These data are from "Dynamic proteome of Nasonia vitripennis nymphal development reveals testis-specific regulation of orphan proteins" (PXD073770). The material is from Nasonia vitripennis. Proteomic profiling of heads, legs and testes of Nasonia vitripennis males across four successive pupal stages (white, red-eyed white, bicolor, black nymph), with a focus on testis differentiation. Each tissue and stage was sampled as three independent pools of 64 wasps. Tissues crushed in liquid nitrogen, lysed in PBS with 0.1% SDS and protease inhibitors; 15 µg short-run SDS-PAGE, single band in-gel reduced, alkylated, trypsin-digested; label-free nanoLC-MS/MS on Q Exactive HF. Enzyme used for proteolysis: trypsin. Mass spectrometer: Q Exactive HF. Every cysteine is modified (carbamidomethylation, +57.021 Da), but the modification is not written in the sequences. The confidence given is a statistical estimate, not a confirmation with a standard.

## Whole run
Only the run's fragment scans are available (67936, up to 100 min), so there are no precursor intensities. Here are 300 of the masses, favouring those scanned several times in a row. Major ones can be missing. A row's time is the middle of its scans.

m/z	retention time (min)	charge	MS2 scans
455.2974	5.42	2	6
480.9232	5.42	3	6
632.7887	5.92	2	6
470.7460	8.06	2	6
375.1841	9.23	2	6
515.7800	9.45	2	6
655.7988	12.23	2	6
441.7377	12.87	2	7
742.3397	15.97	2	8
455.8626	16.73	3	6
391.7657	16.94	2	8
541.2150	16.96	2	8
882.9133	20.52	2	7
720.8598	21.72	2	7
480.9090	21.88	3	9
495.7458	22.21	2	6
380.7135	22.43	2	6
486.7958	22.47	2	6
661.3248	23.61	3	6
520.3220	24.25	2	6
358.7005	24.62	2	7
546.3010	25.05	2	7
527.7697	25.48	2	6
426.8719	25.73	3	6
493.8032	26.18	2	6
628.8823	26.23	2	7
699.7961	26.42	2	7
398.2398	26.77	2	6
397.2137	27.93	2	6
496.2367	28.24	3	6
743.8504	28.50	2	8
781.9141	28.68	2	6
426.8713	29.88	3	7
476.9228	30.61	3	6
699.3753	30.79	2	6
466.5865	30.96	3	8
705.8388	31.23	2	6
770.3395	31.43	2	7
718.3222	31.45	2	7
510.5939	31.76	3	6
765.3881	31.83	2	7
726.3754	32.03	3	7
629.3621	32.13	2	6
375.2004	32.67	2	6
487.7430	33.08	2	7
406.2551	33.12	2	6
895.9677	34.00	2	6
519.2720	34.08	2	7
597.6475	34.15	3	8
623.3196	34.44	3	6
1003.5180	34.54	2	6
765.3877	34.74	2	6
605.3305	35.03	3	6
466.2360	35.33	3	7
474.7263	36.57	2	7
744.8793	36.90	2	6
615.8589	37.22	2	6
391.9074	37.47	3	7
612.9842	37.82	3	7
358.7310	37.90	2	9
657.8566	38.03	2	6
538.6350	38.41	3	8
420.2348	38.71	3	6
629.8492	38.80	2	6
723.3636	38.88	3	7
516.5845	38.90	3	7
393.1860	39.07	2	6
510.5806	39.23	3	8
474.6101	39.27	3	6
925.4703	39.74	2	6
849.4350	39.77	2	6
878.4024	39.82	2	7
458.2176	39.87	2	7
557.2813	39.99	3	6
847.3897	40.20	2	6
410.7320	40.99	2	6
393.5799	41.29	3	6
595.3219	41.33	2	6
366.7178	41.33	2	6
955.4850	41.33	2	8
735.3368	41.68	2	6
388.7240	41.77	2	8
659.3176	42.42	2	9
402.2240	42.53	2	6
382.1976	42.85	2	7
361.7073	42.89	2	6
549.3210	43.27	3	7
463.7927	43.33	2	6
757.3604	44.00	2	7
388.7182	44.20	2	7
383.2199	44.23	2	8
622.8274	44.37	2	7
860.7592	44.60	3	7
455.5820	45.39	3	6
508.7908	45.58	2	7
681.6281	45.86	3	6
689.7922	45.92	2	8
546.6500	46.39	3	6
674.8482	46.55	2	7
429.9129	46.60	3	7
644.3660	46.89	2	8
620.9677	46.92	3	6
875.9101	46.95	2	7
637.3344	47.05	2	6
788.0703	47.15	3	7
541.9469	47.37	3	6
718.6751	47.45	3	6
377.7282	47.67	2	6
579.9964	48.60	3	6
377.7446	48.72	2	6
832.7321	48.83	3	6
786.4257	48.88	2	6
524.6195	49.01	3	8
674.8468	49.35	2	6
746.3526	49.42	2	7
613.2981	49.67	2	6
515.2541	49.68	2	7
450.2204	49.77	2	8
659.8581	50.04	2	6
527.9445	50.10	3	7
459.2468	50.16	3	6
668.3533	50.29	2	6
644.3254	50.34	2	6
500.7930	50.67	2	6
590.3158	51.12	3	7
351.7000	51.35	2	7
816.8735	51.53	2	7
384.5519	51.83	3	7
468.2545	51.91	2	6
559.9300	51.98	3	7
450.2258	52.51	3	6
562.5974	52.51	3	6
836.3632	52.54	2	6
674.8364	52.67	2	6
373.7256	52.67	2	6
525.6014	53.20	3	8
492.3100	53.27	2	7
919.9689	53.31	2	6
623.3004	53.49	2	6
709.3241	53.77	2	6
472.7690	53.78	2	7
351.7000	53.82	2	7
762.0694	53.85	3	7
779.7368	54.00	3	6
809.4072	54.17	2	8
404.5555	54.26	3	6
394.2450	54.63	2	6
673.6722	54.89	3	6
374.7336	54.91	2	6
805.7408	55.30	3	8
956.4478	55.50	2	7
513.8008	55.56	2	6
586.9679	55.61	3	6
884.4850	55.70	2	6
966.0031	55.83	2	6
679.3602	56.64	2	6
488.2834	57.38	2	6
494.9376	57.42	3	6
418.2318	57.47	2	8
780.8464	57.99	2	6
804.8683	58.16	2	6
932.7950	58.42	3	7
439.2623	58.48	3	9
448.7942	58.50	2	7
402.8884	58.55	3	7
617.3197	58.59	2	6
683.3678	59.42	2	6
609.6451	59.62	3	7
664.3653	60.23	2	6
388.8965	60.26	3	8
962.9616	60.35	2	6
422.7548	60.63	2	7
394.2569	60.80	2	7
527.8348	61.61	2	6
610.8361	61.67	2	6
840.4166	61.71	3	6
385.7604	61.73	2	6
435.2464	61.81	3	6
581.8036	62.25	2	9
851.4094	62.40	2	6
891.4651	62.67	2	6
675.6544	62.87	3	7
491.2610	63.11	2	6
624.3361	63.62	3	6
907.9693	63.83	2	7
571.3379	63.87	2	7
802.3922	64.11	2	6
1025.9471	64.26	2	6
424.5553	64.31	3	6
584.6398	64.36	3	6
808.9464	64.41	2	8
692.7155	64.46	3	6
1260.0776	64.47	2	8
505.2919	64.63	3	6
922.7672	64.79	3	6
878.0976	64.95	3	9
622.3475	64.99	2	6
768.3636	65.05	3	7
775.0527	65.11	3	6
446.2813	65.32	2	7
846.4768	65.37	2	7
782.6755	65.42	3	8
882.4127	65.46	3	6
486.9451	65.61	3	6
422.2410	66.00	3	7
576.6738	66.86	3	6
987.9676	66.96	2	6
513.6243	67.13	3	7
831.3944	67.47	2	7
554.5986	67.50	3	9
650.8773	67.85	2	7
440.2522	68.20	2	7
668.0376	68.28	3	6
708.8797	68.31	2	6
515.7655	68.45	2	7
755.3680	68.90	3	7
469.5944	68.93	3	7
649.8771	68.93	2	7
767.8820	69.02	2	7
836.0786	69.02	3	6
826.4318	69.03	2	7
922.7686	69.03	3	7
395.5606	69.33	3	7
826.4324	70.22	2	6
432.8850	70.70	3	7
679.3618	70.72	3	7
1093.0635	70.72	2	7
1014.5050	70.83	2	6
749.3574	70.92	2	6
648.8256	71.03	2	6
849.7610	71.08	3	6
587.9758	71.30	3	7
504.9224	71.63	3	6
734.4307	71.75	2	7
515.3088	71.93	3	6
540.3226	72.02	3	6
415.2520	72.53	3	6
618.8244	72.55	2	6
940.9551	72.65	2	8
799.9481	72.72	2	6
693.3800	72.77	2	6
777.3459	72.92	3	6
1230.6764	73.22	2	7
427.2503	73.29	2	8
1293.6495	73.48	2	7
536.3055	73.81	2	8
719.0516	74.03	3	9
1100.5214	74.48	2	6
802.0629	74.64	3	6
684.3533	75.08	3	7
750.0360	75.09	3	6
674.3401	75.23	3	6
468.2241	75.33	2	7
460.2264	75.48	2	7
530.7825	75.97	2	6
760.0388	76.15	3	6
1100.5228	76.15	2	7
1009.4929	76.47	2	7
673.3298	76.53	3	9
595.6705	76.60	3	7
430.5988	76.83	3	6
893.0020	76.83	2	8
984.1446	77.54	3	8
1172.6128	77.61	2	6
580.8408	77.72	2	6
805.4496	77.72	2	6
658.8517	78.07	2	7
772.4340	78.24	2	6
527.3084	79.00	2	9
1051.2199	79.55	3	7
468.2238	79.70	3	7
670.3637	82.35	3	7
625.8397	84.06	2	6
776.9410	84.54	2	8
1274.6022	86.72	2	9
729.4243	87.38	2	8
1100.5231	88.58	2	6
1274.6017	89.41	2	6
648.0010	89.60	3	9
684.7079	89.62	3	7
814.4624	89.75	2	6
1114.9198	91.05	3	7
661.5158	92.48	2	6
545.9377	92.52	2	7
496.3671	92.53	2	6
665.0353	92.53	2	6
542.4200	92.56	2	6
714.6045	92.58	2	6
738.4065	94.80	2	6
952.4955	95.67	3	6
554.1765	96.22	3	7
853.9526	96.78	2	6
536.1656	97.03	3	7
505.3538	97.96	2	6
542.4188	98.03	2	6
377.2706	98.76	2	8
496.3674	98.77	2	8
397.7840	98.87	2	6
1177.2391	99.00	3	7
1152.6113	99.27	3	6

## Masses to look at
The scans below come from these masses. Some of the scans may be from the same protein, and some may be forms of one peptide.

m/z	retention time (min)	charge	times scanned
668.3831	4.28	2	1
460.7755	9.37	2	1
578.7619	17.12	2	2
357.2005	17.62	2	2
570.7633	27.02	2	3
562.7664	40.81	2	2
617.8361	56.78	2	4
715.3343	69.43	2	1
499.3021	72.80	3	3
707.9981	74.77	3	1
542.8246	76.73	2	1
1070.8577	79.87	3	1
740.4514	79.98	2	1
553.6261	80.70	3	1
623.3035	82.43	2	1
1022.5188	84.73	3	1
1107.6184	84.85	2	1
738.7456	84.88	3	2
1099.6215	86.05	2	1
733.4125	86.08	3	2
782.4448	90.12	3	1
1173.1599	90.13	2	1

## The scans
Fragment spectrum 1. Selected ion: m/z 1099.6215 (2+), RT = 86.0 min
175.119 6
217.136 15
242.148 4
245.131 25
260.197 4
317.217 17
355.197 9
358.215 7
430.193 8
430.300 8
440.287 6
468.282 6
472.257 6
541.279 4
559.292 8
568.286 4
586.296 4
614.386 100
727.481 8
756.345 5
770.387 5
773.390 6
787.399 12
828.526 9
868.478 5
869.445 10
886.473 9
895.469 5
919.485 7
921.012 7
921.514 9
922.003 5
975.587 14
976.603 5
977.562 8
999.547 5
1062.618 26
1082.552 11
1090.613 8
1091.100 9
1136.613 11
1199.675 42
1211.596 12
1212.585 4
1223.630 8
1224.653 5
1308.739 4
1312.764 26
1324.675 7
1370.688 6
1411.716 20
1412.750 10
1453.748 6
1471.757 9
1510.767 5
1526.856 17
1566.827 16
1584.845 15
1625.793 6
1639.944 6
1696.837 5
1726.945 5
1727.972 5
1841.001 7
Interpreted peaks: 614.386 -> y6+; 1199.675 -> y11+; 1062.618 -> y10+; 1312.764 -> y12+; 245.131 -> b2+; 1526.856 -> y14+; 317.217 -> y3+; 1566.827 -> b14-H2O+; 217.136 -> a2+; 1584.845 -> b14+; 975.587 -> y9+; 787.399 -> b7+; 1136.613 -> b10+; 869.445 -> b8-NH3+; 886.473 -> b8+; 355.197 -> int(PSLG); 828.526 -> y8+; 921.514 -> y17++ isotope; 1091.100 -> p-NH3++; 1471.757 -> b13+; 727.481 -> y7+; 1090.613 -> p-H2O++; 1223.630 -> b11+; 430.300 -> y4+; 559.292 -> b5+; 977.562 -> y18++; 430.193 -> int(NSLD); 358.215 -> b3+; 1841.001 -> y17+; 921.012 -> y17++; 1453.748 -> b13-H2O+; 468.282 -> int(PSLGI); 472.257 -> b4+; 1639.944 -> y15+; 999.547 -> b9+; 770.387 -> b7-NH3+; 1726.945 -> y16+; 541.279 -> b5-H2O+; 260.197 -> y2+
Putative peptide: MLINSLDVIHSFTIPSLGIK (0.99)

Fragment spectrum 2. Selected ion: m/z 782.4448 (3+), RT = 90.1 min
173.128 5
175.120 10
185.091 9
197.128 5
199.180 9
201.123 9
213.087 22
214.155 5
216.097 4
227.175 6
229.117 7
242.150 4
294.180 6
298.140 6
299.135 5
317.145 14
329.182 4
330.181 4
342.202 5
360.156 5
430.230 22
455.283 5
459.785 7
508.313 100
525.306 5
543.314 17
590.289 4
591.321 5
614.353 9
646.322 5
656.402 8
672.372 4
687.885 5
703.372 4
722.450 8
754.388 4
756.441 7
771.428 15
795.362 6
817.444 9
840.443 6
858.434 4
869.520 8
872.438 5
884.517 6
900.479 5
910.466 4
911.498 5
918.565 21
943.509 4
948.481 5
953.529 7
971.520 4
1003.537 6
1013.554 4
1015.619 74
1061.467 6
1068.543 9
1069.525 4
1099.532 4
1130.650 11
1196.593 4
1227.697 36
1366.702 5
Interpreted peaks: 508.313 -> y9++; 1015.619 -> y9+; 1227.697 -> y11+; 213.087 -> int(PD); 430.230 -> b4+; 918.565 -> y8+; 543.314 -> b5+; 771.428 -> b7+; 317.145 -> b3+; 1130.650 -> y10+; 614.353 -> y11++; 201.123 -> int(LS); 185.091 -> int(PD-CO); 199.180 -> int(II-CO); 722.450 -> y6+; 656.402 -> b6+; 459.785 -> y8++; 229.117 -> int(LD); 953.529 -> b9-H2O+; 227.175 -> int(II); 884.517 -> b8+; 294.180 -> int(PPV); 214.155 -> int(QI-CO); 299.135 -> b3-H2O+; 525.306 -> b5-H2O+; 360.156 -> int(FPD); 173.128 -> int(LS-CO); 197.128 -> int(PV); 342.202 -> int(ILD); 687.885 -> y12++; 455.283 -> int(IILD); 216.097 -> int(SQ); 242.150 -> int(QI); 329.182 -> int(SQI); 754.388 -> b7-NH3+
Putative peptide: TSQIILDLSFPDPPVTFTLIK (0.90)

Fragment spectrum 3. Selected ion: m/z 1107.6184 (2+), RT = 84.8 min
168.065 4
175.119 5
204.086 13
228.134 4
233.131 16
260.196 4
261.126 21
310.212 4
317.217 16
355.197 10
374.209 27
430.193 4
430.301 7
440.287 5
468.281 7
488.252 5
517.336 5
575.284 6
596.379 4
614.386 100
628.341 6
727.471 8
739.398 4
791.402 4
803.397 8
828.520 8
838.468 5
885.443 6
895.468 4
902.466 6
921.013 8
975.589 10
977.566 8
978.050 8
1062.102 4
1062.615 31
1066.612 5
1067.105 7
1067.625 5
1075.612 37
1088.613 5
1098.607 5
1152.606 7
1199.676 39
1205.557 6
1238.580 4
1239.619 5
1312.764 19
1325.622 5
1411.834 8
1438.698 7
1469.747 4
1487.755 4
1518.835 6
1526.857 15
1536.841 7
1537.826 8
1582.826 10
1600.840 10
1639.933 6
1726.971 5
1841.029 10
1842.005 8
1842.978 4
Against scan 1, this peptide measures about 15.99 Da heavier. The peaks in common include scan 1's y11+, y12+, y14+, y15+, y16+, y17+, y17++ and y18++. Shifted by that mass: scan 1's b2+ to 261.126, b3+ to 374.209, b4+ to 488.252, b5+ to 575.284, b7+ to 803.397.
Interpreted peaks: 614.386 -> y6+; 1199.676 -> y11+; 1075.612 -> p-CH4SO++; 1062.615 -> y10+; 374.209 -> b3+; 261.126 -> b2+; 1312.764 -> y12+; 317.217 -> y3+; 233.131 -> a2+; 1526.857 -> y14+; 1600.840 -> b14+; 975.589 -> y9+; 355.197 -> int(PSLG); 1582.826 -> b14-H2O+; 1841.029 -> y17+; 977.566 -> y18++; 1411.834 -> y13+; 727.471 -> y7+; 828.520 -> y8+; 921.013 -> y17++; 803.397 -> b7+; 468.281 -> int(PSLGI); 430.301 -> y4+; 1536.841 -> b14-CH4SO+; 1152.606 -> b10+; 902.466 -> b8+; 885.443 -> b8-NH3+; 1639.933 -> y15+; 575.284 -> b5+; 1088.613 -> b10-CH4SO+; 1726.971 -> y16+; 488.252 -> b4+; 1098.607 -> p-H2O++; 517.336 -> y5+; 838.468 -> b8-CH4SO+; 596.379 -> y6-H2O+; 1487.755 -> b13+; 739.398 -> b7-CH4SO+; 260.196 -> y2+; 310.212 -> b3-CH4SO+; 1469.747 -> b13-H2O+; 228.134 -> int(IN); 430.193 -> int(NSLD)
Putative peptide: M(ox)LINSLDVIHSFTIPSLGIK (0.99)

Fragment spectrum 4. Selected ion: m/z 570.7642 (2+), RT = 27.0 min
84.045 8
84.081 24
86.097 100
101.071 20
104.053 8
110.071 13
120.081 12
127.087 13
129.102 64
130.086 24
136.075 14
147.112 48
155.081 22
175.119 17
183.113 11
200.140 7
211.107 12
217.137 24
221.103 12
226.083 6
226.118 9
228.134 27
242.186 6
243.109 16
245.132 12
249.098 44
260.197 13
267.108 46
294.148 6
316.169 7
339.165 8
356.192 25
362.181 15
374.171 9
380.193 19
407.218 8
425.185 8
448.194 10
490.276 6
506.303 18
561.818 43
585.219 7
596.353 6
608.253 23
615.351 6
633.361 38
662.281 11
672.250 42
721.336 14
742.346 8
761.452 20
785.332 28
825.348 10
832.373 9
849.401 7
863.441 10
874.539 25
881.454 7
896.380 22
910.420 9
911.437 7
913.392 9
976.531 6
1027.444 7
Interpreted peaks: 86.097 -> imm L/I; 129.102 -> y1-H2O+; 147.112 -> y1+; 672.250 -> y5+; 785.332 -> y6+; 228.134 -> b2+; 356.192 -> b3+; 130.086 -> y1-NH3+; 84.081 -> imm K-NH3; 608.253 -> y5-CH4SO+; 101.071 -> imm Q; 721.336 -> y6-CH4SO+; 211.107 -> b2-NH3+; 448.194 -> y7-H2O++; 913.392 -> y7+; 339.165 -> b3-NH3+; 84.045 -> imm Q-NH3; 425.185 -> y3+; 104.053 -> imm M; 585.219 -> y4+; 1027.444 -> y8+; 200.140 -> a2+; 294.148 -> y2+
Putative peptide: INQISCMM(ox)K (0.95)
Another precursor seems to contribute: EHLKPEFIK, charge 2, m/z 570.82; its peaks: 260.197 -> y2+; 267.108 -> b2+; 380.193 -> b3+; 633.361 -> y5+; 761.452 -> y6+; 874.539 -> y7+; 881.454 -> b7+

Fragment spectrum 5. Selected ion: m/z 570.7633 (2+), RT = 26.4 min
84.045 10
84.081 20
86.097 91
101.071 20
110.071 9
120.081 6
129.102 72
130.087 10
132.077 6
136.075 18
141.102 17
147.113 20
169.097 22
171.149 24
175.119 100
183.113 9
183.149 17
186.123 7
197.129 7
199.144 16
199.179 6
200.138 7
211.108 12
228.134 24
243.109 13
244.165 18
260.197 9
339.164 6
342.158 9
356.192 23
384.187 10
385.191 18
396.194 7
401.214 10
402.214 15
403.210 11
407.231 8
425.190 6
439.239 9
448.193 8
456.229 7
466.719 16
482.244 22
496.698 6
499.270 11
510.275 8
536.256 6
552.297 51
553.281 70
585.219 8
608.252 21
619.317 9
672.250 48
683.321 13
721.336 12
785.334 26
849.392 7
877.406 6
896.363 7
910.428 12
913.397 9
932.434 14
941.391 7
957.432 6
Same precursor as scan 4. Recurring here: scan 4's b2+, b3+, y1+, y3+, y4+, y5+, y6+ and y7+.
Interpreted peaks: 86.097 -> imm L/I; 129.102 -> y1-H2O+; 672.250 -> y5+; 785.334 -> y6+; 228.134 -> b2+; 356.192 -> b3+; 608.252 -> y5-CH4SO+; 101.071 -> imm Q; 147.113 -> y1+; 84.081 -> imm K-NH3; 211.108 -> b2-NH3+; 721.336 -> y6-CH4SO+; 130.087 -> y1-NH3+; 84.045 -> imm Q-NH3; 913.397 -> y7+; 448.193 -> y7-H2O++; 585.219 -> y4+; 200.138 -> a2+; 896.363 -> y7-NH3+; 849.392 -> y7-CH4SO+; 425.190 -> y3+; 339.164 -> b3-NH3+
Putative peptide: INQISCMM(ox)K (0.55) or INQISCM(ox)MK (0.45)

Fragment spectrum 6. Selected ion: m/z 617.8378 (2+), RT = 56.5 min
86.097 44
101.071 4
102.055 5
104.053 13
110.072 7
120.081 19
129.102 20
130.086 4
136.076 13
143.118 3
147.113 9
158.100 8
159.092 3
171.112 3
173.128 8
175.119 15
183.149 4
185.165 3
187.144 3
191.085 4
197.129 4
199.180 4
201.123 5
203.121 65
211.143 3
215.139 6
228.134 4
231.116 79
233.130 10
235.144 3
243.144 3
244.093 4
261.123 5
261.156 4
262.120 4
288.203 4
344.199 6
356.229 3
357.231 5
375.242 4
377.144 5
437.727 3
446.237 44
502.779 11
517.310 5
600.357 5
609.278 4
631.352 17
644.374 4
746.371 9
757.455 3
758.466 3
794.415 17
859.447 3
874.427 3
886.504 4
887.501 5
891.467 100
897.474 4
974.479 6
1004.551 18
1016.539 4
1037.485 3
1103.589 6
Interpreted peaks: 891.467 -> y7+; 231.116 -> b2+; 203.121 -> a2+; 446.237 -> y7++; 86.097 -> imm L/I; 1004.551 -> y8+; 631.352 -> y5+; 794.415 -> y6+; 175.119 -> y1+; 136.076 -> imm Y; 104.053 -> imm M; 502.779 -> y8++; 233.130 -> int(PY-CO); 344.199 -> b3+; 261.123 -> int(PY); 517.310 -> y4+; 183.149 -> int(LP-CO); 101.071 -> imm Q; 288.203 -> y2+; 437.727 -> y7-NH3++; 211.143 -> int(LP)
Putative peptide: MVLPYNTQIR (0.90)
Another precursor seems to contribute: FNDIEEAIER, charge 2, m/z 618.30; its peaks: 262.120 -> b2+; 377.144 -> b3+; 746.371 -> y6+; 859.447 -> y7+; 974.479 -> y8+

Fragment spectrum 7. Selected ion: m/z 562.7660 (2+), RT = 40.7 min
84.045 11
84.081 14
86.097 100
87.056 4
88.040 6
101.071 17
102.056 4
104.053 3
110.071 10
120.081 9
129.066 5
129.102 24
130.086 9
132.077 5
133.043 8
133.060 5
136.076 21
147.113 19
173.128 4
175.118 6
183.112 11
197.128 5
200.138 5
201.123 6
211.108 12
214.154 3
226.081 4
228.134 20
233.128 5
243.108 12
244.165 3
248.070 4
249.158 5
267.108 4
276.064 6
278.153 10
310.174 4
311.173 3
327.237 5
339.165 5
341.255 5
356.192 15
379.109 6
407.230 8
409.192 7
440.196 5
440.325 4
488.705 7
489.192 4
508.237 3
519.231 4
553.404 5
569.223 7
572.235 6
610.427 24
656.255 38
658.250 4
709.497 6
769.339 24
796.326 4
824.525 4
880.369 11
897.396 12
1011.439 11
Compared with scan 4, this peptide measures about 16.00 Da lighter. Recurring here: that scan's b2+, b3+ and y1+. Shifted by that mass: that scan's y2+ to 278.153, y3+ to 409.192, y4+ to 569.223, y5+ to 656.255, y6+ to 769.339.
Interpreted peaks: 86.097 -> imm L/I; 656.255 -> y5+; 769.339 -> y6+; 129.102 -> y1-H2O+; 228.134 -> b2+; 147.113 -> y1+; 101.071 -> imm Q; 356.192 -> b3+; 84.081 -> imm K-NH3; 897.396 -> y7+; 243.108 -> int(NQ); 211.108 -> b2-NH3+; 1011.439 -> y8+; 84.045 -> imm Q-NH3; 880.369 -> y7-NH3+; 183.112 -> int(IS-H2O); 278.153 -> y2+; 130.086 -> y1-NH3+; 133.043 -> imm C(cam); 409.192 -> y3+; 569.223 -> y4+; 201.123 -> int(IS); 379.109 -> int(SCM); 440.196 -> y7-H2O++; 200.138 -> a2+; 339.165 -> b3-NH3+; 173.128 -> int(IS-CO); 248.070 -> int(SC); 87.056 -> imm N; 104.053 -> imm M
Putative peptide: INQISCMMK (0.99)

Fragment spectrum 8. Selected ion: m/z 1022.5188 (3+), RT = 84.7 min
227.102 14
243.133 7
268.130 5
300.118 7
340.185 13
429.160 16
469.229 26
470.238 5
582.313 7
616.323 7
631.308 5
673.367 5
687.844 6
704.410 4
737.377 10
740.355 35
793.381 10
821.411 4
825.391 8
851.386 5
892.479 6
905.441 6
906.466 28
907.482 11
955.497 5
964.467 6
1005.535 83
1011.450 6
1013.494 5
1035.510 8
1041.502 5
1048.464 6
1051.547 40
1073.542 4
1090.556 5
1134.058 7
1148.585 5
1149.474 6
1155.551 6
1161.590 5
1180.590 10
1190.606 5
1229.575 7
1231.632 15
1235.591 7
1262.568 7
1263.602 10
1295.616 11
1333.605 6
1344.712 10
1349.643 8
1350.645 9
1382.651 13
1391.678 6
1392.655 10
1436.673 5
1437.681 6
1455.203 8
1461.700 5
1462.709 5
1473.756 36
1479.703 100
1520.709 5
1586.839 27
Interpreted peaks: 1479.703 -> y13+; 1005.535 -> b9+; 1051.547 -> y9+; 1473.756 -> b13+; 740.355 -> y13++; 906.466 -> b8+; 1586.839 -> b14+; 469.229 -> int(PELE); 429.160 -> int(PSDE); 1231.632 -> b11+; 227.102 -> int(PE); 1382.651 -> y12+; 340.185 -> int(PEL); 1295.616 -> y11+; 793.381 -> b7+; 737.377 -> b13++; 1344.712 -> b12+; 1180.590 -> y10+; 243.133 -> int(EL); 300.118 -> int(PSD); 582.313 -> int(PELEI); 616.323 -> b11++; 1462.709 -> y13-H2O+ isotope; 1461.700 -> y13-H2O+
Putative peptide: LAQDDLHIVPELEIPSDEPSYMLELAK (0.90)
Another precursor seems to contribute: GKPEGM(ox)PFQMFIFVSPIQGEPMAYTSR, charge 3, m/z 1021.16; its peaks: 825.391 -> y7+; 1011.450 -> y9+; 1349.643 -> y12+; 1436.673 -> y13+

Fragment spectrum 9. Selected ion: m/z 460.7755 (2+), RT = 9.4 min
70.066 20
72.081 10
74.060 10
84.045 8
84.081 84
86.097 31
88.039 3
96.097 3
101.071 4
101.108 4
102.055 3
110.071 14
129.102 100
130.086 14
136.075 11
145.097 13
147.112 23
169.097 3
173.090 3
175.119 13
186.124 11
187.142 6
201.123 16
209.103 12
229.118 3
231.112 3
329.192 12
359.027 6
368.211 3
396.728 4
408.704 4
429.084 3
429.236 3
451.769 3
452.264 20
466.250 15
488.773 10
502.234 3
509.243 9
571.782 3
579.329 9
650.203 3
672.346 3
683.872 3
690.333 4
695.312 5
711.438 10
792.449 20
Interpreted peaks: 84.081 -> imm K-NH3; 86.097 -> imm L/I; 70.066 -> imm P; 452.264 -> p-NH3++; 792.449 -> y8+; 466.250 -> y4+; 110.071 -> imm H; 175.119 -> y1+; 329.192 -> y3+; 186.124 -> b2+; 72.081 -> imm V; 579.329 -> y5+; 396.728 -> y8++; 101.108 -> a1+; 169.097 -> b2-NH3+; 368.211 -> y7++; 451.769 -> p-H2O++
Putative peptide: KGGVIHGPR (0.99)

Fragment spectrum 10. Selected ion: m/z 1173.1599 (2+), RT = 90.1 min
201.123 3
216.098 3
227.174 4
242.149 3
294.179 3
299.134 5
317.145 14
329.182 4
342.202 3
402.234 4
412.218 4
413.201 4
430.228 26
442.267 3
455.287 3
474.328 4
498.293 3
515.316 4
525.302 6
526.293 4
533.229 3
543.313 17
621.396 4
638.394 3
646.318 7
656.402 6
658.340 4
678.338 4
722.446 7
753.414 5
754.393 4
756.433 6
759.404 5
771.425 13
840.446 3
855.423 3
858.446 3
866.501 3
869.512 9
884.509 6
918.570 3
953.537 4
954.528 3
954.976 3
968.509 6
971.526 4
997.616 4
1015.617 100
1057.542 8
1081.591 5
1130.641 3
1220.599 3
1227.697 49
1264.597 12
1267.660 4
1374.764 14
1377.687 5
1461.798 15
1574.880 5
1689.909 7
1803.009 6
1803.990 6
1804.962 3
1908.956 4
The same neutral mass as scan 2, in a different charge state and at about the same time. The peaks in common include scan 2's b6+, b7+, b8+, y6+, y8+, y9+, y10+ and y11+.
Interpreted peaks: 1015.617 -> y9+; 1227.697 -> y11+; 430.228 -> b4+; 543.313 -> b5+; 1461.798 -> y13+; 1374.764 -> y12+; 317.145 -> b3+; 771.425 -> b7+; 1689.909 -> y15+; 722.446 -> y6+; 884.509 -> b8+; 656.402 -> b6+; 525.302 -> b5-H2O+; 753.414 -> b7-H2O+; 299.134 -> b3-H2O+; 1574.880 -> y14+; 402.234 -> a4+; 474.328 -> y4+; 621.396 -> y5+; 413.201 -> b4-NH3+; 329.182 -> int(SQI); 515.316 -> a5+; 754.393 -> b7-NH3+; 997.616 -> y9-H2O+; 412.218 -> b4-H2O+; 953.537 -> b9-H2O+; 227.174 -> int(II); 294.179 -> int(PPV); 201.123 -> int(LS); 342.202 -> int(ILD); 455.287 -> int(IILD); 866.501 -> b8-H2O+; 442.267 -> int(SQII); 242.149 -> int(QI); 216.098 -> int(SQ); 918.570 -> y8+; 1130.641 -> y10+
Putative peptide: TSQIILDLSFPDPPVTFTLIK (0.90)

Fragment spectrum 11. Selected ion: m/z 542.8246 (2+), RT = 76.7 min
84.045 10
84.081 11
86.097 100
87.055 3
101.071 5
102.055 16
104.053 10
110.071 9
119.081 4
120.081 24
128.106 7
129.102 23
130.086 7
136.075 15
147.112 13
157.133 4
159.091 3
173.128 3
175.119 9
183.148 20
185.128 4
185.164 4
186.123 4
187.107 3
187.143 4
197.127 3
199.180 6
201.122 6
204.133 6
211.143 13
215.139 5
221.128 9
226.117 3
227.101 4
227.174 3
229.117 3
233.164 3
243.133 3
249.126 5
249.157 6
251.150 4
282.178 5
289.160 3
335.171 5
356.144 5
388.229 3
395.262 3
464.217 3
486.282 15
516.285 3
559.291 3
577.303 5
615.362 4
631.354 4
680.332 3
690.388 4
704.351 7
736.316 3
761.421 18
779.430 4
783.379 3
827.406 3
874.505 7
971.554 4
Interpreted peaks: 86.097 -> imm L/I; 129.102 -> y1-H2O+; 183.148 -> a2+; 761.421 -> y7+; 102.055 -> imm E; 486.282 -> y9++; 147.112 -> y1+; 211.143 -> b2+; 84.081 -> imm K-NH3; 84.045 -> imm E-H2O; 104.053 -> imm M; 874.505 -> y8+; 130.086 -> y1-NH3+; 204.133 -> y2+; 199.180 -> int(LL-CO); 335.171 -> y3+; 577.303 -> y5+; 215.139 -> int(LE-CO); 282.178 -> int(PIA); 185.128 -> int(IA); 690.388 -> y6+; 186.123 -> y2-H2O+; 157.133 -> int(IA-CO); 971.554 -> y9+; 243.133 -> int(LE); 227.174 -> int(LL); 395.262 -> b4+; 559.291 -> y5-H2O+; 464.217 -> y4+; 187.107 -> y2-NH3+
Putative peptide: IPIALLEMGK (0.99)

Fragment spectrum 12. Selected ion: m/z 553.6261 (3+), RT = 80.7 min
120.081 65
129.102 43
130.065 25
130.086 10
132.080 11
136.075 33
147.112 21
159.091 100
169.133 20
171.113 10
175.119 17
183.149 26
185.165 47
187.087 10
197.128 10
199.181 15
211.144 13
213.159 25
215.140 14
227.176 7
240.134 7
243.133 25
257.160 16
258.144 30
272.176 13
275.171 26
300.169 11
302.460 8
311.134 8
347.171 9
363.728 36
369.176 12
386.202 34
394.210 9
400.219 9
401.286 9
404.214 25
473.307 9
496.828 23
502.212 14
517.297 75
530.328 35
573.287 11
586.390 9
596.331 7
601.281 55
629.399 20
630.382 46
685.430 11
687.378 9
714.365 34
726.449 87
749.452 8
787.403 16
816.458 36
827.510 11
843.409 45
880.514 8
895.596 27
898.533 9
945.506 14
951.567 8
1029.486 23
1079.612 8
Interpreted peaks: no ion series assigned
Putative peptide: unknown
Several fragments fit a peptide of similar m/z: LVFAQGAAATPVELLR, charge 3, m/z 552.65; its peaks: 175.119 -> y1+; 213.159 -> b2+; 401.286 -> y3+; 530.328 -> y4+; 629.399 -> y5+; 687.378 -> b7+; 726.449 -> y6+; 898.533 -> y8+

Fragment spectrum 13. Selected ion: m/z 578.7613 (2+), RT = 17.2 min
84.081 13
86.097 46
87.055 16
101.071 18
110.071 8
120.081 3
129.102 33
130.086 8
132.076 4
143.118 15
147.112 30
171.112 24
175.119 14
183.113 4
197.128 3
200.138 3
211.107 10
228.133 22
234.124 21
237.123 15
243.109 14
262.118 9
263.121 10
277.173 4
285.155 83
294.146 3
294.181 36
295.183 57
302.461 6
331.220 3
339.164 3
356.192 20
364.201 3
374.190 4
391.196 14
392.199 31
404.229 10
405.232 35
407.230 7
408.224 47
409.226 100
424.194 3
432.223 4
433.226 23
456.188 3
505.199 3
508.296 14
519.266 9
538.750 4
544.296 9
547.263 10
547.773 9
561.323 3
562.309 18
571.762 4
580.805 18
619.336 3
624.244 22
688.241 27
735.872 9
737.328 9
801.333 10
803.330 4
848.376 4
Relative to scan 4, this peptide measures about 15.99 Da heavier. Shared peaks include scan 4's b2+, b3+, y1+ and y2+. Moved by the same mass: that scan's y5+ to 688.241, y6+ to 801.333.
Interpreted peaks: 86.097 -> imm L/I; 129.102 -> y1-H2O+; 147.112 -> y1+; 688.241 -> y5+; 624.244 -> y5-CH4SO+; 228.133 -> b2+; 356.192 -> b3+; 101.071 -> imm Q; 87.055 -> imm N; 84.081 -> imm K-NH3; 211.107 -> b2-NH3+; 801.333 -> y6+; 737.328 -> y6-CH4SO+; 130.086 -> y1-NH3+; 339.164 -> b3-NH3+; 200.138 -> a2+; 294.146 -> y2+; 456.188 -> y7-H2O++
Putative peptide: INQISCM(ox)M(ox)K (0.99)

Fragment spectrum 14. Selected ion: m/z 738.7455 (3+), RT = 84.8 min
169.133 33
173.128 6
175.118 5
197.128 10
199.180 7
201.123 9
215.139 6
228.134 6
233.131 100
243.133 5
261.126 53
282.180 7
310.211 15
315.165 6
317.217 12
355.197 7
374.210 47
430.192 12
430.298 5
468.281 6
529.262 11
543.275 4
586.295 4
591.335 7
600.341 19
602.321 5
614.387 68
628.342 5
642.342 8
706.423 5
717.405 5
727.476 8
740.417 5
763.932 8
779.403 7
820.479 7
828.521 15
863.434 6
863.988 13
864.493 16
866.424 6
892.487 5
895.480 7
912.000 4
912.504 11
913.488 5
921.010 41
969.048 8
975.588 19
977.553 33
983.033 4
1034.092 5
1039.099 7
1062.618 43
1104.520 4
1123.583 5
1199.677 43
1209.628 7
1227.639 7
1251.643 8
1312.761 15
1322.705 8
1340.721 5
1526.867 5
The same neutral mass as scan 3, at another charge and at about the same time. Shared peaks include that scan's y8+, y9+, y10+, y11+, y12+, y14+, y17++ and y18++.
Interpreted peaks: 233.131 -> a2+; 614.387 -> y6+; 261.126 -> b2+; 374.210 -> b3+; 1199.677 -> y11+; 1062.618 -> y10+; 921.010 -> y17++; 977.553 -> y18++; 600.341 -> y11++; 975.588 -> y9+; 864.493 -> y16++ isotope; 310.211 -> b3-CH4SO+; 828.521 -> y8+; 1312.761 -> y12+; 863.988 -> y16++; 317.217 -> y3+; 430.192 -> int(NSLD); 912.504 -> y17-NH3++; 197.128 -> b2-CH4SO+; 201.123 -> int(SL); 763.932 -> y14++; 1322.705 -> b12-CH4SO+; 727.476 -> y7+; 969.048 -> y18-NH3++; 820.479 -> y15++; 591.335 -> y11-H2O++; 355.197 -> int(PSLG); 468.281 -> int(PSLGI); 315.165 -> int(INS); 215.139 -> int(TI); 228.134 -> int(IN); 173.128 -> int(SL-CO); 1034.092 -> y19++; 706.423 -> y13++; 1526.867 -> y14+; 430.298 -> y4+; 912.000 -> y17-H2O++
Putative peptide: M(ox)LINSLDVIHSFTIPSLGIK (0.99)

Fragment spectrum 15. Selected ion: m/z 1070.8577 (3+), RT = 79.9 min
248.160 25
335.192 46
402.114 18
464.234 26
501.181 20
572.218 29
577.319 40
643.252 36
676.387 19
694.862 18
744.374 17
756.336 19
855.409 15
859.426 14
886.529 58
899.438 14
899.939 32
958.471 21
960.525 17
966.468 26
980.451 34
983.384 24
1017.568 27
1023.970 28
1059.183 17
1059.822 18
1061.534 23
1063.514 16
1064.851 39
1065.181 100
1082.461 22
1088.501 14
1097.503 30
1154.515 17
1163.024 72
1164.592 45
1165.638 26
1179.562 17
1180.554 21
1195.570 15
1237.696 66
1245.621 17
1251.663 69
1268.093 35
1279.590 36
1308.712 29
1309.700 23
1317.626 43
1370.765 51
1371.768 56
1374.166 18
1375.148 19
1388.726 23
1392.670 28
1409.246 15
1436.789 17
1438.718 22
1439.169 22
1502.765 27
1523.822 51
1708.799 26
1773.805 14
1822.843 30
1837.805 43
Interpreted peaks: 1065.181 -> p-NH3+++; 1163.024 -> b20++; 1251.663 -> y11+; 886.529 -> y8+; 335.192 -> y3+; 1317.626 -> b23++; 577.319 -> y5+; 1064.851 -> p-H2O+++; 1279.590 -> b11+; 1268.093 -> b22++; 980.451 -> b17++; 1822.843 -> b16+; 1097.503 -> b19++; 1023.970 -> b18++; 1392.670 -> b12+; 1502.765 -> y13+; 1017.568 -> y9+; 1708.799 -> b15+; 464.234 -> y4+; 248.160 -> y2+; 1388.726 -> y12+; 676.387 -> y6+; 694.862 -> y12++; 1374.166 -> b24++; 1154.515 -> b20-NH3++; 1063.514 -> b9+; 1088.501 -> b19-H2O++
Putative peptide: RPGIFFGQCSEICGVNHSFMPIVLESTK (0.99)

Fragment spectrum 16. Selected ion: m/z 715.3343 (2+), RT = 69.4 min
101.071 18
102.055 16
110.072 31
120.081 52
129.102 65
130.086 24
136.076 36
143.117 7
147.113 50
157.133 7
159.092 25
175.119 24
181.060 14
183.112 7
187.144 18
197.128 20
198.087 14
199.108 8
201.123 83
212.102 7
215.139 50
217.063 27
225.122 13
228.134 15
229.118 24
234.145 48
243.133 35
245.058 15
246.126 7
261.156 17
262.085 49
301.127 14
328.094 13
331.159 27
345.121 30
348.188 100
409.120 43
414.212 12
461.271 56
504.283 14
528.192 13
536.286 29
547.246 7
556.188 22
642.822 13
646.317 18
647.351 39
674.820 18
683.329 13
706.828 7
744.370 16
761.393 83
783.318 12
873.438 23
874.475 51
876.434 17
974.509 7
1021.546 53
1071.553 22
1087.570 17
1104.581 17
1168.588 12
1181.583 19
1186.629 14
Interpreted peaks: 348.188 -> y3+; 761.393 -> y6+; 129.102 -> y1-H2O+; 461.271 -> y4+; 1021.546 -> y8+; 120.081 -> imm F; 874.475 -> y7+; 147.113 -> y1+; 262.085 -> b2+; 234.145 -> y2+; 409.120 -> b3+; 647.351 -> y5+; 345.121 -> b3-CH4SO+; 331.159 -> y3-NH3+; 159.092 -> imm W; 130.086 -> y1-NH3+; 556.188 -> b4+; 1104.581 -> y9-CH4SO+; 744.370 -> y6-NH3+; 245.058 -> b2-NH3+; 228.134 -> int(IN); 301.127 -> int(NW); 198.087 -> b2-CH4SO+; 683.329 -> p-CH4SO++; 528.192 -> a4+; 1168.588 -> y9+; 414.212 -> int(INW); 783.318 -> b6+
Putative peptide: M(ox)NM(ox)FINWINSK (0.99)

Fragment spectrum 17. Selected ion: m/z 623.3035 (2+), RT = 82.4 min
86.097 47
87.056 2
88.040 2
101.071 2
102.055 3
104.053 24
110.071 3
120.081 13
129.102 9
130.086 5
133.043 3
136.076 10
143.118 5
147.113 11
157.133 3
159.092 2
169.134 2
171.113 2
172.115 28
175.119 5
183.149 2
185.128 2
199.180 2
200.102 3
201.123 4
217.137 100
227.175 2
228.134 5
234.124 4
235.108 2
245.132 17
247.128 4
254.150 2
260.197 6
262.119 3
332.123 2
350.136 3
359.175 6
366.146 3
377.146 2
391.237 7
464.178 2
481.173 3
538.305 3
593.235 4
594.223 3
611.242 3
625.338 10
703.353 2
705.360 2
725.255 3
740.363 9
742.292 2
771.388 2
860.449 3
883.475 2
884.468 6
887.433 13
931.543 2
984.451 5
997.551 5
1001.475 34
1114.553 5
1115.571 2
Interpreted peaks: 217.137 -> a2+; 86.097 -> imm L/I; 1001.475 -> y8+; 104.053 -> imm M; 245.132 -> b2+; 120.081 -> imm F; 887.433 -> y7+; 147.113 -> y1+; 625.338 -> y5+; 129.102 -> y1-H2O+; 740.363 -> y6+; 391.237 -> y3+; 359.175 -> b3+; 260.197 -> y2+; 984.451 -> y8-NH3+; 228.134 -> int(IN); 1114.553 -> y9+; 130.086 -> y1-NH3+; 234.124 -> int(NF-CO); 262.119 -> int(NF); 350.136 -> int(FDS); 481.173 -> int(DSFM); 366.146 -> int(SFM); 538.305 -> y4+; 88.040 -> imm D; 235.108 -> int(SF); 87.056 -> imm N; 377.146 -> int(NFD); 332.123 -> int(FDS-H2O); 464.178 -> int(NFDS)
Putative peptide: MINFDSFMIK (0.99)

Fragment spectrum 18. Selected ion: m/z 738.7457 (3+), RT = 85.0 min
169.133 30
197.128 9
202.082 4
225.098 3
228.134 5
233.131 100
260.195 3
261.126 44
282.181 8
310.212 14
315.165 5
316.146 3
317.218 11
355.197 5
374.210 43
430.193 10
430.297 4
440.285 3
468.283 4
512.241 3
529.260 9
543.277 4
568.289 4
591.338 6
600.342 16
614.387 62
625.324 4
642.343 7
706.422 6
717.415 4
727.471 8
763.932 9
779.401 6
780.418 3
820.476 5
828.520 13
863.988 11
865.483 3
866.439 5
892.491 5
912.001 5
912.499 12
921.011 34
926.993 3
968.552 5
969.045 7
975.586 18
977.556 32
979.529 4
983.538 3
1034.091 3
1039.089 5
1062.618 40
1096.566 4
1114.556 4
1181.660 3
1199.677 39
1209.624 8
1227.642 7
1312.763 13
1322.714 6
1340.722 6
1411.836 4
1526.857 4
The same precursor as scan 14 and at about the same time. Shared peaks include that scan's y13++, y14+, y14++, y15++, y16++, y17++, y18++ and y19++.
Interpreted peaks: 233.131 -> a2+; 614.387 -> y6+; 261.126 -> b2+; 374.210 -> b3+; 1062.618 -> y10+; 1199.677 -> y11+; 921.011 -> y17++; 977.556 -> y18++; 975.586 -> y9+; 600.342 -> y11++; 310.212 -> b3-CH4SO+; 1312.763 -> y12+; 828.520 -> y8+; 912.499 -> y17-NH3++; 317.218 -> y3+; 863.988 -> y16++; 430.193 -> int(NSLD); 197.128 -> b2-CH4SO+; 763.932 -> y14++; 727.471 -> y7+; 969.045 -> y18-NH3++; 1322.714 -> b12-CH4SO+; 591.338 -> y11-H2O++; 706.422 -> y13++; 355.197 -> int(PSLG); 912.001 -> y17-H2O++; 820.476 -> y15++; 315.165 -> int(INS); 228.134 -> int(IN); 968.552 -> y18-H2O++; 430.297 -> y4+; 468.283 -> int(PSLGI); 1411.836 -> y13+; 717.415 -> p-CH4SO+++; 1526.857 -> y14+; 568.289 -> b10-NH3++; 202.082 -> int(NS); 225.098 -> int(HS); 1034.091 -> y19++; 260.195 -> y2+; 1181.660 -> y11-H2O+
Putative peptide: M(ox)LINSLDVIHSFTIPSLGIK (0.99)

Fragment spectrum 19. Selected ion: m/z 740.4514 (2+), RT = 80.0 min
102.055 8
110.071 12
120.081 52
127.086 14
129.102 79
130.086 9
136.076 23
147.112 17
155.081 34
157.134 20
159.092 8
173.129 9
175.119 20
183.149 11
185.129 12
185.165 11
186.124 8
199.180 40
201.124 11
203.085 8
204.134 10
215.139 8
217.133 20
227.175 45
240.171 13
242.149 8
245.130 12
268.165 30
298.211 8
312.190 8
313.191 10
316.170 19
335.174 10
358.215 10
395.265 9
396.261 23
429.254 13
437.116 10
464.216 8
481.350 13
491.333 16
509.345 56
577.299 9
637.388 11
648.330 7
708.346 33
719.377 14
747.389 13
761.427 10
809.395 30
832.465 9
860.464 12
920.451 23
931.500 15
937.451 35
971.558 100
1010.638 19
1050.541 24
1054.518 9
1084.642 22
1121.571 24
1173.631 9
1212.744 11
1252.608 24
Compared with scan 11, this peptide measures about 395.25 Da heavier. Recurring here: that scan's y1+, y2+, y3+, y4+, y5+, y7+ and y9+.
Interpreted peaks: 971.558 -> y9+; 129.102 -> y1-H2O+; 509.345 -> b5+; 155.081 -> b2+; 268.165 -> b3+; 396.261 -> b4+; 1084.642 -> y10+; 147.112 -> y1+; 491.333 -> b5-H2O+; 127.086 -> a2+; 240.171 -> a3+; 481.350 -> a5+; 1212.744 -> y11+; 637.388 -> int(PIALLE); 335.174 -> y3+; 761.427 -> y7+; 204.134 -> y2+; 395.265 -> int(IPIA); 577.299 -> y5+; 130.086 -> y1-NH3+; 298.211 -> int(IAL); 464.216 -> y4+; 102.055 -> imm E; 186.124 -> y2-H2O+
Putative peptide: GPIKIPIALLEMGK (0.99)

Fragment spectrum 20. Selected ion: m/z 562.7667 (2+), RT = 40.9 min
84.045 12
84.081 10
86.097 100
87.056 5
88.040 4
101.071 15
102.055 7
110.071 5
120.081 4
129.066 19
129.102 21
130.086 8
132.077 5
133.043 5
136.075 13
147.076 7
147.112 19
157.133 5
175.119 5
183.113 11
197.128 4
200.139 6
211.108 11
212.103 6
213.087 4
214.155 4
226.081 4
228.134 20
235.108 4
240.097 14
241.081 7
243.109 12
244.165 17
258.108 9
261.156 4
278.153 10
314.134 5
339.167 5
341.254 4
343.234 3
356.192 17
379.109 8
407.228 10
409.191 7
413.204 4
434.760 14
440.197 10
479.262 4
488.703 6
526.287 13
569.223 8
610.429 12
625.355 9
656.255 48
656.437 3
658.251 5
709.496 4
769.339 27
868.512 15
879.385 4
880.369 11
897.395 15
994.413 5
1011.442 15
The same precursor as scan 7 and at about the same time. Recurring here: scan 7's y1+, y2+, y3+, y4+, y5+, y6+, y7+ and y8+.
Interpreted peaks: 86.097 -> imm L/I; 656.255 -> y5+; 769.339 -> y6+; 129.102 -> y1-H2O+; 228.134 -> b2+; 147.112 -> y1+; 356.192 -> b3+; 897.395 -> y7+; 1011.442 -> y8+; 101.071 -> imm Q; 84.045 -> imm Q-NH3; 243.109 -> int(NQ); 880.369 -> y7-NH3+; 211.108 -> b2-NH3+; 84.081 -> imm K-NH3; 278.153 -> y2+; 440.197 -> y7-H2O++; 130.086 -> y1-NH3+; 379.109 -> int(SCM); 569.223 -> y4+; 409.191 -> y3+; 200.139 -> a2+; 339.167 -> b3-NH3+; 87.056 -> imm N; 133.043 -> imm C(cam); 994.413 -> y8-NH3+; 879.385 -> y7-H2O+
Putative peptide: INQISCMMK (0.99)

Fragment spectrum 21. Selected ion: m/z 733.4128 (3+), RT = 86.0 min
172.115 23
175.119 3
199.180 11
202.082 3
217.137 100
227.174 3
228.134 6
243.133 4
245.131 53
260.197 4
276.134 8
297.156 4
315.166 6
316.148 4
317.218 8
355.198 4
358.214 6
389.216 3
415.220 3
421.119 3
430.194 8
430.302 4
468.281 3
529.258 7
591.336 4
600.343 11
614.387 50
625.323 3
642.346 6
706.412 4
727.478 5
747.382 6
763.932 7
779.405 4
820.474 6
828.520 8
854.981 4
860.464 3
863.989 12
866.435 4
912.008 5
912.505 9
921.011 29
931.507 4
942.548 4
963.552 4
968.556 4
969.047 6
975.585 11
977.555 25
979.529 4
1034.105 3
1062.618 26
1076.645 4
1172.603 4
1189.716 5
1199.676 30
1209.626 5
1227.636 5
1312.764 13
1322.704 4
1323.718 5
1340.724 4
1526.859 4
The same neutral mass as scan 1, in a different charge state and at about the same time. Recurring here: scan 1's y8+, y9+, y10+, y11+, y12+, y14+, y17++ and y18++.
Interpreted peaks: 217.137 -> a2+; 245.131 -> b2+; 614.387 -> y6+; 1199.676 -> y11+; 921.011 -> y17++; 1062.618 -> y10+; 977.555 -> y18++; 1312.764 -> y12+; 863.989 -> y16++; 600.343 -> y11++; 975.585 -> y9+; 199.180 -> int(LI-CO); 912.505 -> y17-NH3++; 317.218 -> y3+; 828.520 -> y8+; 430.194 -> int(NSLD); 763.932 -> y14++; 820.474 -> y15++; 228.134 -> int(IN); 969.047 -> y18-NH3++; 315.166 -> int(INS); 358.214 -> b3+; 912.008 -> y17-H2O++; 727.478 -> y7+; 706.412 -> y13++; 854.981 -> y16-H2O++; 355.198 -> int(PSLG); 260.197 -> y2+; 591.336 -> y11-H2O++; 316.148 -> int(SLD); 968.556 -> y18-H2O++; 297.156 -> int(INS-H2O); 430.302 -> y4+; 1526.859 -> y14+; 227.174 -> int(LI); 1034.105 -> y19++; 202.082 -> int(NS); 415.220 -> int(SLDV); 468.281 -> int(PSLGI)
Putative peptide: MLINSLDVIHSFTIPSLGIK (0.99)

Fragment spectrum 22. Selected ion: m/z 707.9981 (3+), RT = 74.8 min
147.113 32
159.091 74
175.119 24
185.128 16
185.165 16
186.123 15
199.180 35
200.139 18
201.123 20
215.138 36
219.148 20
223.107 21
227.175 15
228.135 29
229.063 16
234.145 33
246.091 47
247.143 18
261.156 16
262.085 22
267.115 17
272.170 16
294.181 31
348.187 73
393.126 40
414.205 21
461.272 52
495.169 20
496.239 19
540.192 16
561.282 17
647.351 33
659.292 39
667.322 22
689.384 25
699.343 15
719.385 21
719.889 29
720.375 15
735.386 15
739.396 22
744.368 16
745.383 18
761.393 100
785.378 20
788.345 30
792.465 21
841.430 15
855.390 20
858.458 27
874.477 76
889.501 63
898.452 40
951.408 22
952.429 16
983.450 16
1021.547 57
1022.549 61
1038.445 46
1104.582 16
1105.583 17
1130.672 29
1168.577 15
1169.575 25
Interpreted peaks: 159.091 -> imm W; 1038.445 -> y8+; 898.452 -> b7+; 199.180 -> a2+; 147.113 -> y1+; 294.181 -> y2+; 788.345 -> y6+; 951.408 -> y7+; 495.169 -> int(EYSD); 496.239 -> y4+; 735.386 -> b6+; 227.175 -> b2+
Putative peptide: IIGHQWYWSYEYSDFK (0.99)

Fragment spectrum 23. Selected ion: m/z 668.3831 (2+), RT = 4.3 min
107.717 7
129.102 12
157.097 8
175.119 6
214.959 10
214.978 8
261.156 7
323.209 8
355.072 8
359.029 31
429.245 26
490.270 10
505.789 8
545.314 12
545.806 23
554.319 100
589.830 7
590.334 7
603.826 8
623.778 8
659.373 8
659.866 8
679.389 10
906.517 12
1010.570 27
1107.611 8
Interpreted peaks: 554.319 -> y10++; 1010.570 -> y9+; 429.245 -> y4+; 545.806 -> y10-NH3++; 906.517 -> b9+; 129.102 -> a2+; 679.389 -> int(PPKNNK); 157.097 -> b2+; 659.373 -> p-NH3++; 505.789 -> y9++; 323.209 -> int(PPK); 1107.611 -> y10+; 261.156 -> y2+; 590.334 -> y11++ isotope; 589.830 -> y11++
Putative peptide: VGAPPKNNKPANK via the M+1 peak (0.90)

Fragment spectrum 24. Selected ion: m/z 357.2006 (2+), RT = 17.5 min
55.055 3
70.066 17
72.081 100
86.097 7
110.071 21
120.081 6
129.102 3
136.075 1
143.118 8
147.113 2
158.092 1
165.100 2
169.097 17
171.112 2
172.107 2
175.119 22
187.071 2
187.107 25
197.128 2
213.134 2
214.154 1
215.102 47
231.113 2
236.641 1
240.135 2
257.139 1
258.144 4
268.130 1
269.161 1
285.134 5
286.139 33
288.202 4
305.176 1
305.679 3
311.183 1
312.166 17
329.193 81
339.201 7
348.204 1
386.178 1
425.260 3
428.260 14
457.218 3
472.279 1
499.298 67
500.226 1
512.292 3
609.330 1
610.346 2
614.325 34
Interpreted peaks: 72.081 -> imm V; 329.193 -> y3+; 499.298 -> y5+; 215.102 -> b2+; 614.325 -> y6+; 286.139 -> b3+; 187.107 -> a2+; 175.119 -> y1+; 70.066 -> imm P; 312.166 -> y3-NH3+; 428.260 -> y4+; 143.118 -> int(AV-CO); 258.144 -> a3+; 187.071 -> int(DA); 197.128 -> int(VP); 171.112 -> int(AV); 268.130 -> b3-H2O+; 158.092 -> y1-NH3+; 311.183 -> y3-H2O+
Putative peptide: VDAVPGR (0.99)

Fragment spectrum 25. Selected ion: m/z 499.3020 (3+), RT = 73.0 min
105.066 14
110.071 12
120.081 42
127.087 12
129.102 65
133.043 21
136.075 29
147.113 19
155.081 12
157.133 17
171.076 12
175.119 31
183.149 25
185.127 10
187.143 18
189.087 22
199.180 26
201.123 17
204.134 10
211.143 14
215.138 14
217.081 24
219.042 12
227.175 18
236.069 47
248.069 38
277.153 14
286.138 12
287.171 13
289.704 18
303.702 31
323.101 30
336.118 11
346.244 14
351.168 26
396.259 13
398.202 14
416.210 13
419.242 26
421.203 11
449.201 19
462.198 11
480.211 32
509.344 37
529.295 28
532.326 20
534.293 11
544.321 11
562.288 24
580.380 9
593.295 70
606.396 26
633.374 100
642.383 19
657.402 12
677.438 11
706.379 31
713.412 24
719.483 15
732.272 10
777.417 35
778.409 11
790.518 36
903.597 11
Compared with scan 19, the neutral mass is about 16.00 Da heavier. Recurring here: scan 19's b2+, b4+, b5+, y1+ and y2+. Shifted by that mass: that scan's y3+ to 351.168, y4+ to 480.211, y5+ to 593.295, y7+ to 777.417.
Interpreted peaks: 593.295 -> y5+; 129.102 -> y1-H2O+; 509.344 -> b5+; 790.518 -> b8+; 777.417 -> y7+; 480.211 -> y4+; 303.702 -> b6++; 706.379 -> y6+; 529.295 -> y5-CH4SO+; 606.396 -> b6+; 351.168 -> y3+; 642.383 -> y6-CH4SO+; 147.113 -> y1+; 719.483 -> b7+; 416.210 -> y4-CH4SO+; 287.171 -> y3-CH4SO+; 396.259 -> b4+; 127.087 -> a2+; 155.081 -> b2+; 903.597 -> b9+; 462.198 -> y4-H2O+; 204.134 -> y2+
Putative peptide: GPIKIPIALLEM(ox)GK (0.99)

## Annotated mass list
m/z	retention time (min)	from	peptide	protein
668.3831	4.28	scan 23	VGAPPKNNKPANK via the M+1 peak	Nucleoplasmin core domain-containing protein (A0A7M7T9Y9)
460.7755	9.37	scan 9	KGGVIHGPR	Large ribosomal subunit protein uL4m (A0A7M7PVX8)
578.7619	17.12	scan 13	INQISCM(ox)M(ox)K	cox2
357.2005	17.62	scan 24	VDAVPGR	cox2
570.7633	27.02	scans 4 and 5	INQISCMM(ox)K	cox2
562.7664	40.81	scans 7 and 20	INQISCMMK	cox2
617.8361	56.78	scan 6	MVLPYNTQIR	cox2
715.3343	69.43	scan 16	M(ox)NM(ox)FINWINSK	cox2
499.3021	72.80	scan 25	GPIKIPIALLEM(ox)GK	Nucleoplasmin core domain-containing protein (A0A7M7T9Y9)
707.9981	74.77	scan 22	IIGHQWYWSYEYSDFK	cox2
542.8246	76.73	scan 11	IPIALLEMGK	Nucleoplasmin core domain-containing protein (A0A7M7T9Y9)
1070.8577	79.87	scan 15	RPGIFFGQCSEICGVNHSFMPIVLESTK	cox2
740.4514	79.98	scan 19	GPIKIPIALLEMGK	Nucleoplasmin core domain-containing protein (A0A7M7T9Y9)
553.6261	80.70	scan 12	unknown	-
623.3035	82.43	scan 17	MINFDSFMIK	cox2
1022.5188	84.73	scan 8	LAQDDLHIVPELEIPSDEPSYMLELAK	Large ribosomal subunit protein uL4m (A0A7M7PVX8)
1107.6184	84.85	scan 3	M(ox)LINSLDVIHSFTIPSLGIK	cox2
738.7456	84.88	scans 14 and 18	M(ox)LINSLDVIHSFTIPSLGIK	cox2
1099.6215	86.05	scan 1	MLINSLDVIHSFTIPSLGIK	cox2
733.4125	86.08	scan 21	MLINSLDVIHSFTIPSLGIK	cox2
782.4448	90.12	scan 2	TSQIILDLSFPDPPVTFTLIK	Nucleoplasmin core domain-containing protein (A0A7M7T9Y9)
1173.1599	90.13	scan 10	TSQIILDLSFPDPPVTFTLIK	Nucleoplasmin core domain-containing protein (A0A7M7T9Y9)

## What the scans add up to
- Scans 1, 3, 4, 5, 6, 7, 13, 14, 15, 16, 17, 18, 20, 21, 22 and 24: 8 peptides of Cytochrome c oxidase subunit 2 (cox2, B5T2Z0). These scans cover residues 99-124 and 138-222 of its 222 residues.
- Scans 2, 10, 11, 19, 23 and 25: 4 peptides of Nucleoplasmin core domain-containing protein (A0A7M7T9Y9). These scans cover residues 69-103 and 162-174 of its 185 residues.
- Scans 8 and 9: 2 peptides of Large ribosomal subunit protein uL4m (A0A7M7PVX8). These scans cover residues 148-156 and 182-208 of its 284 residues.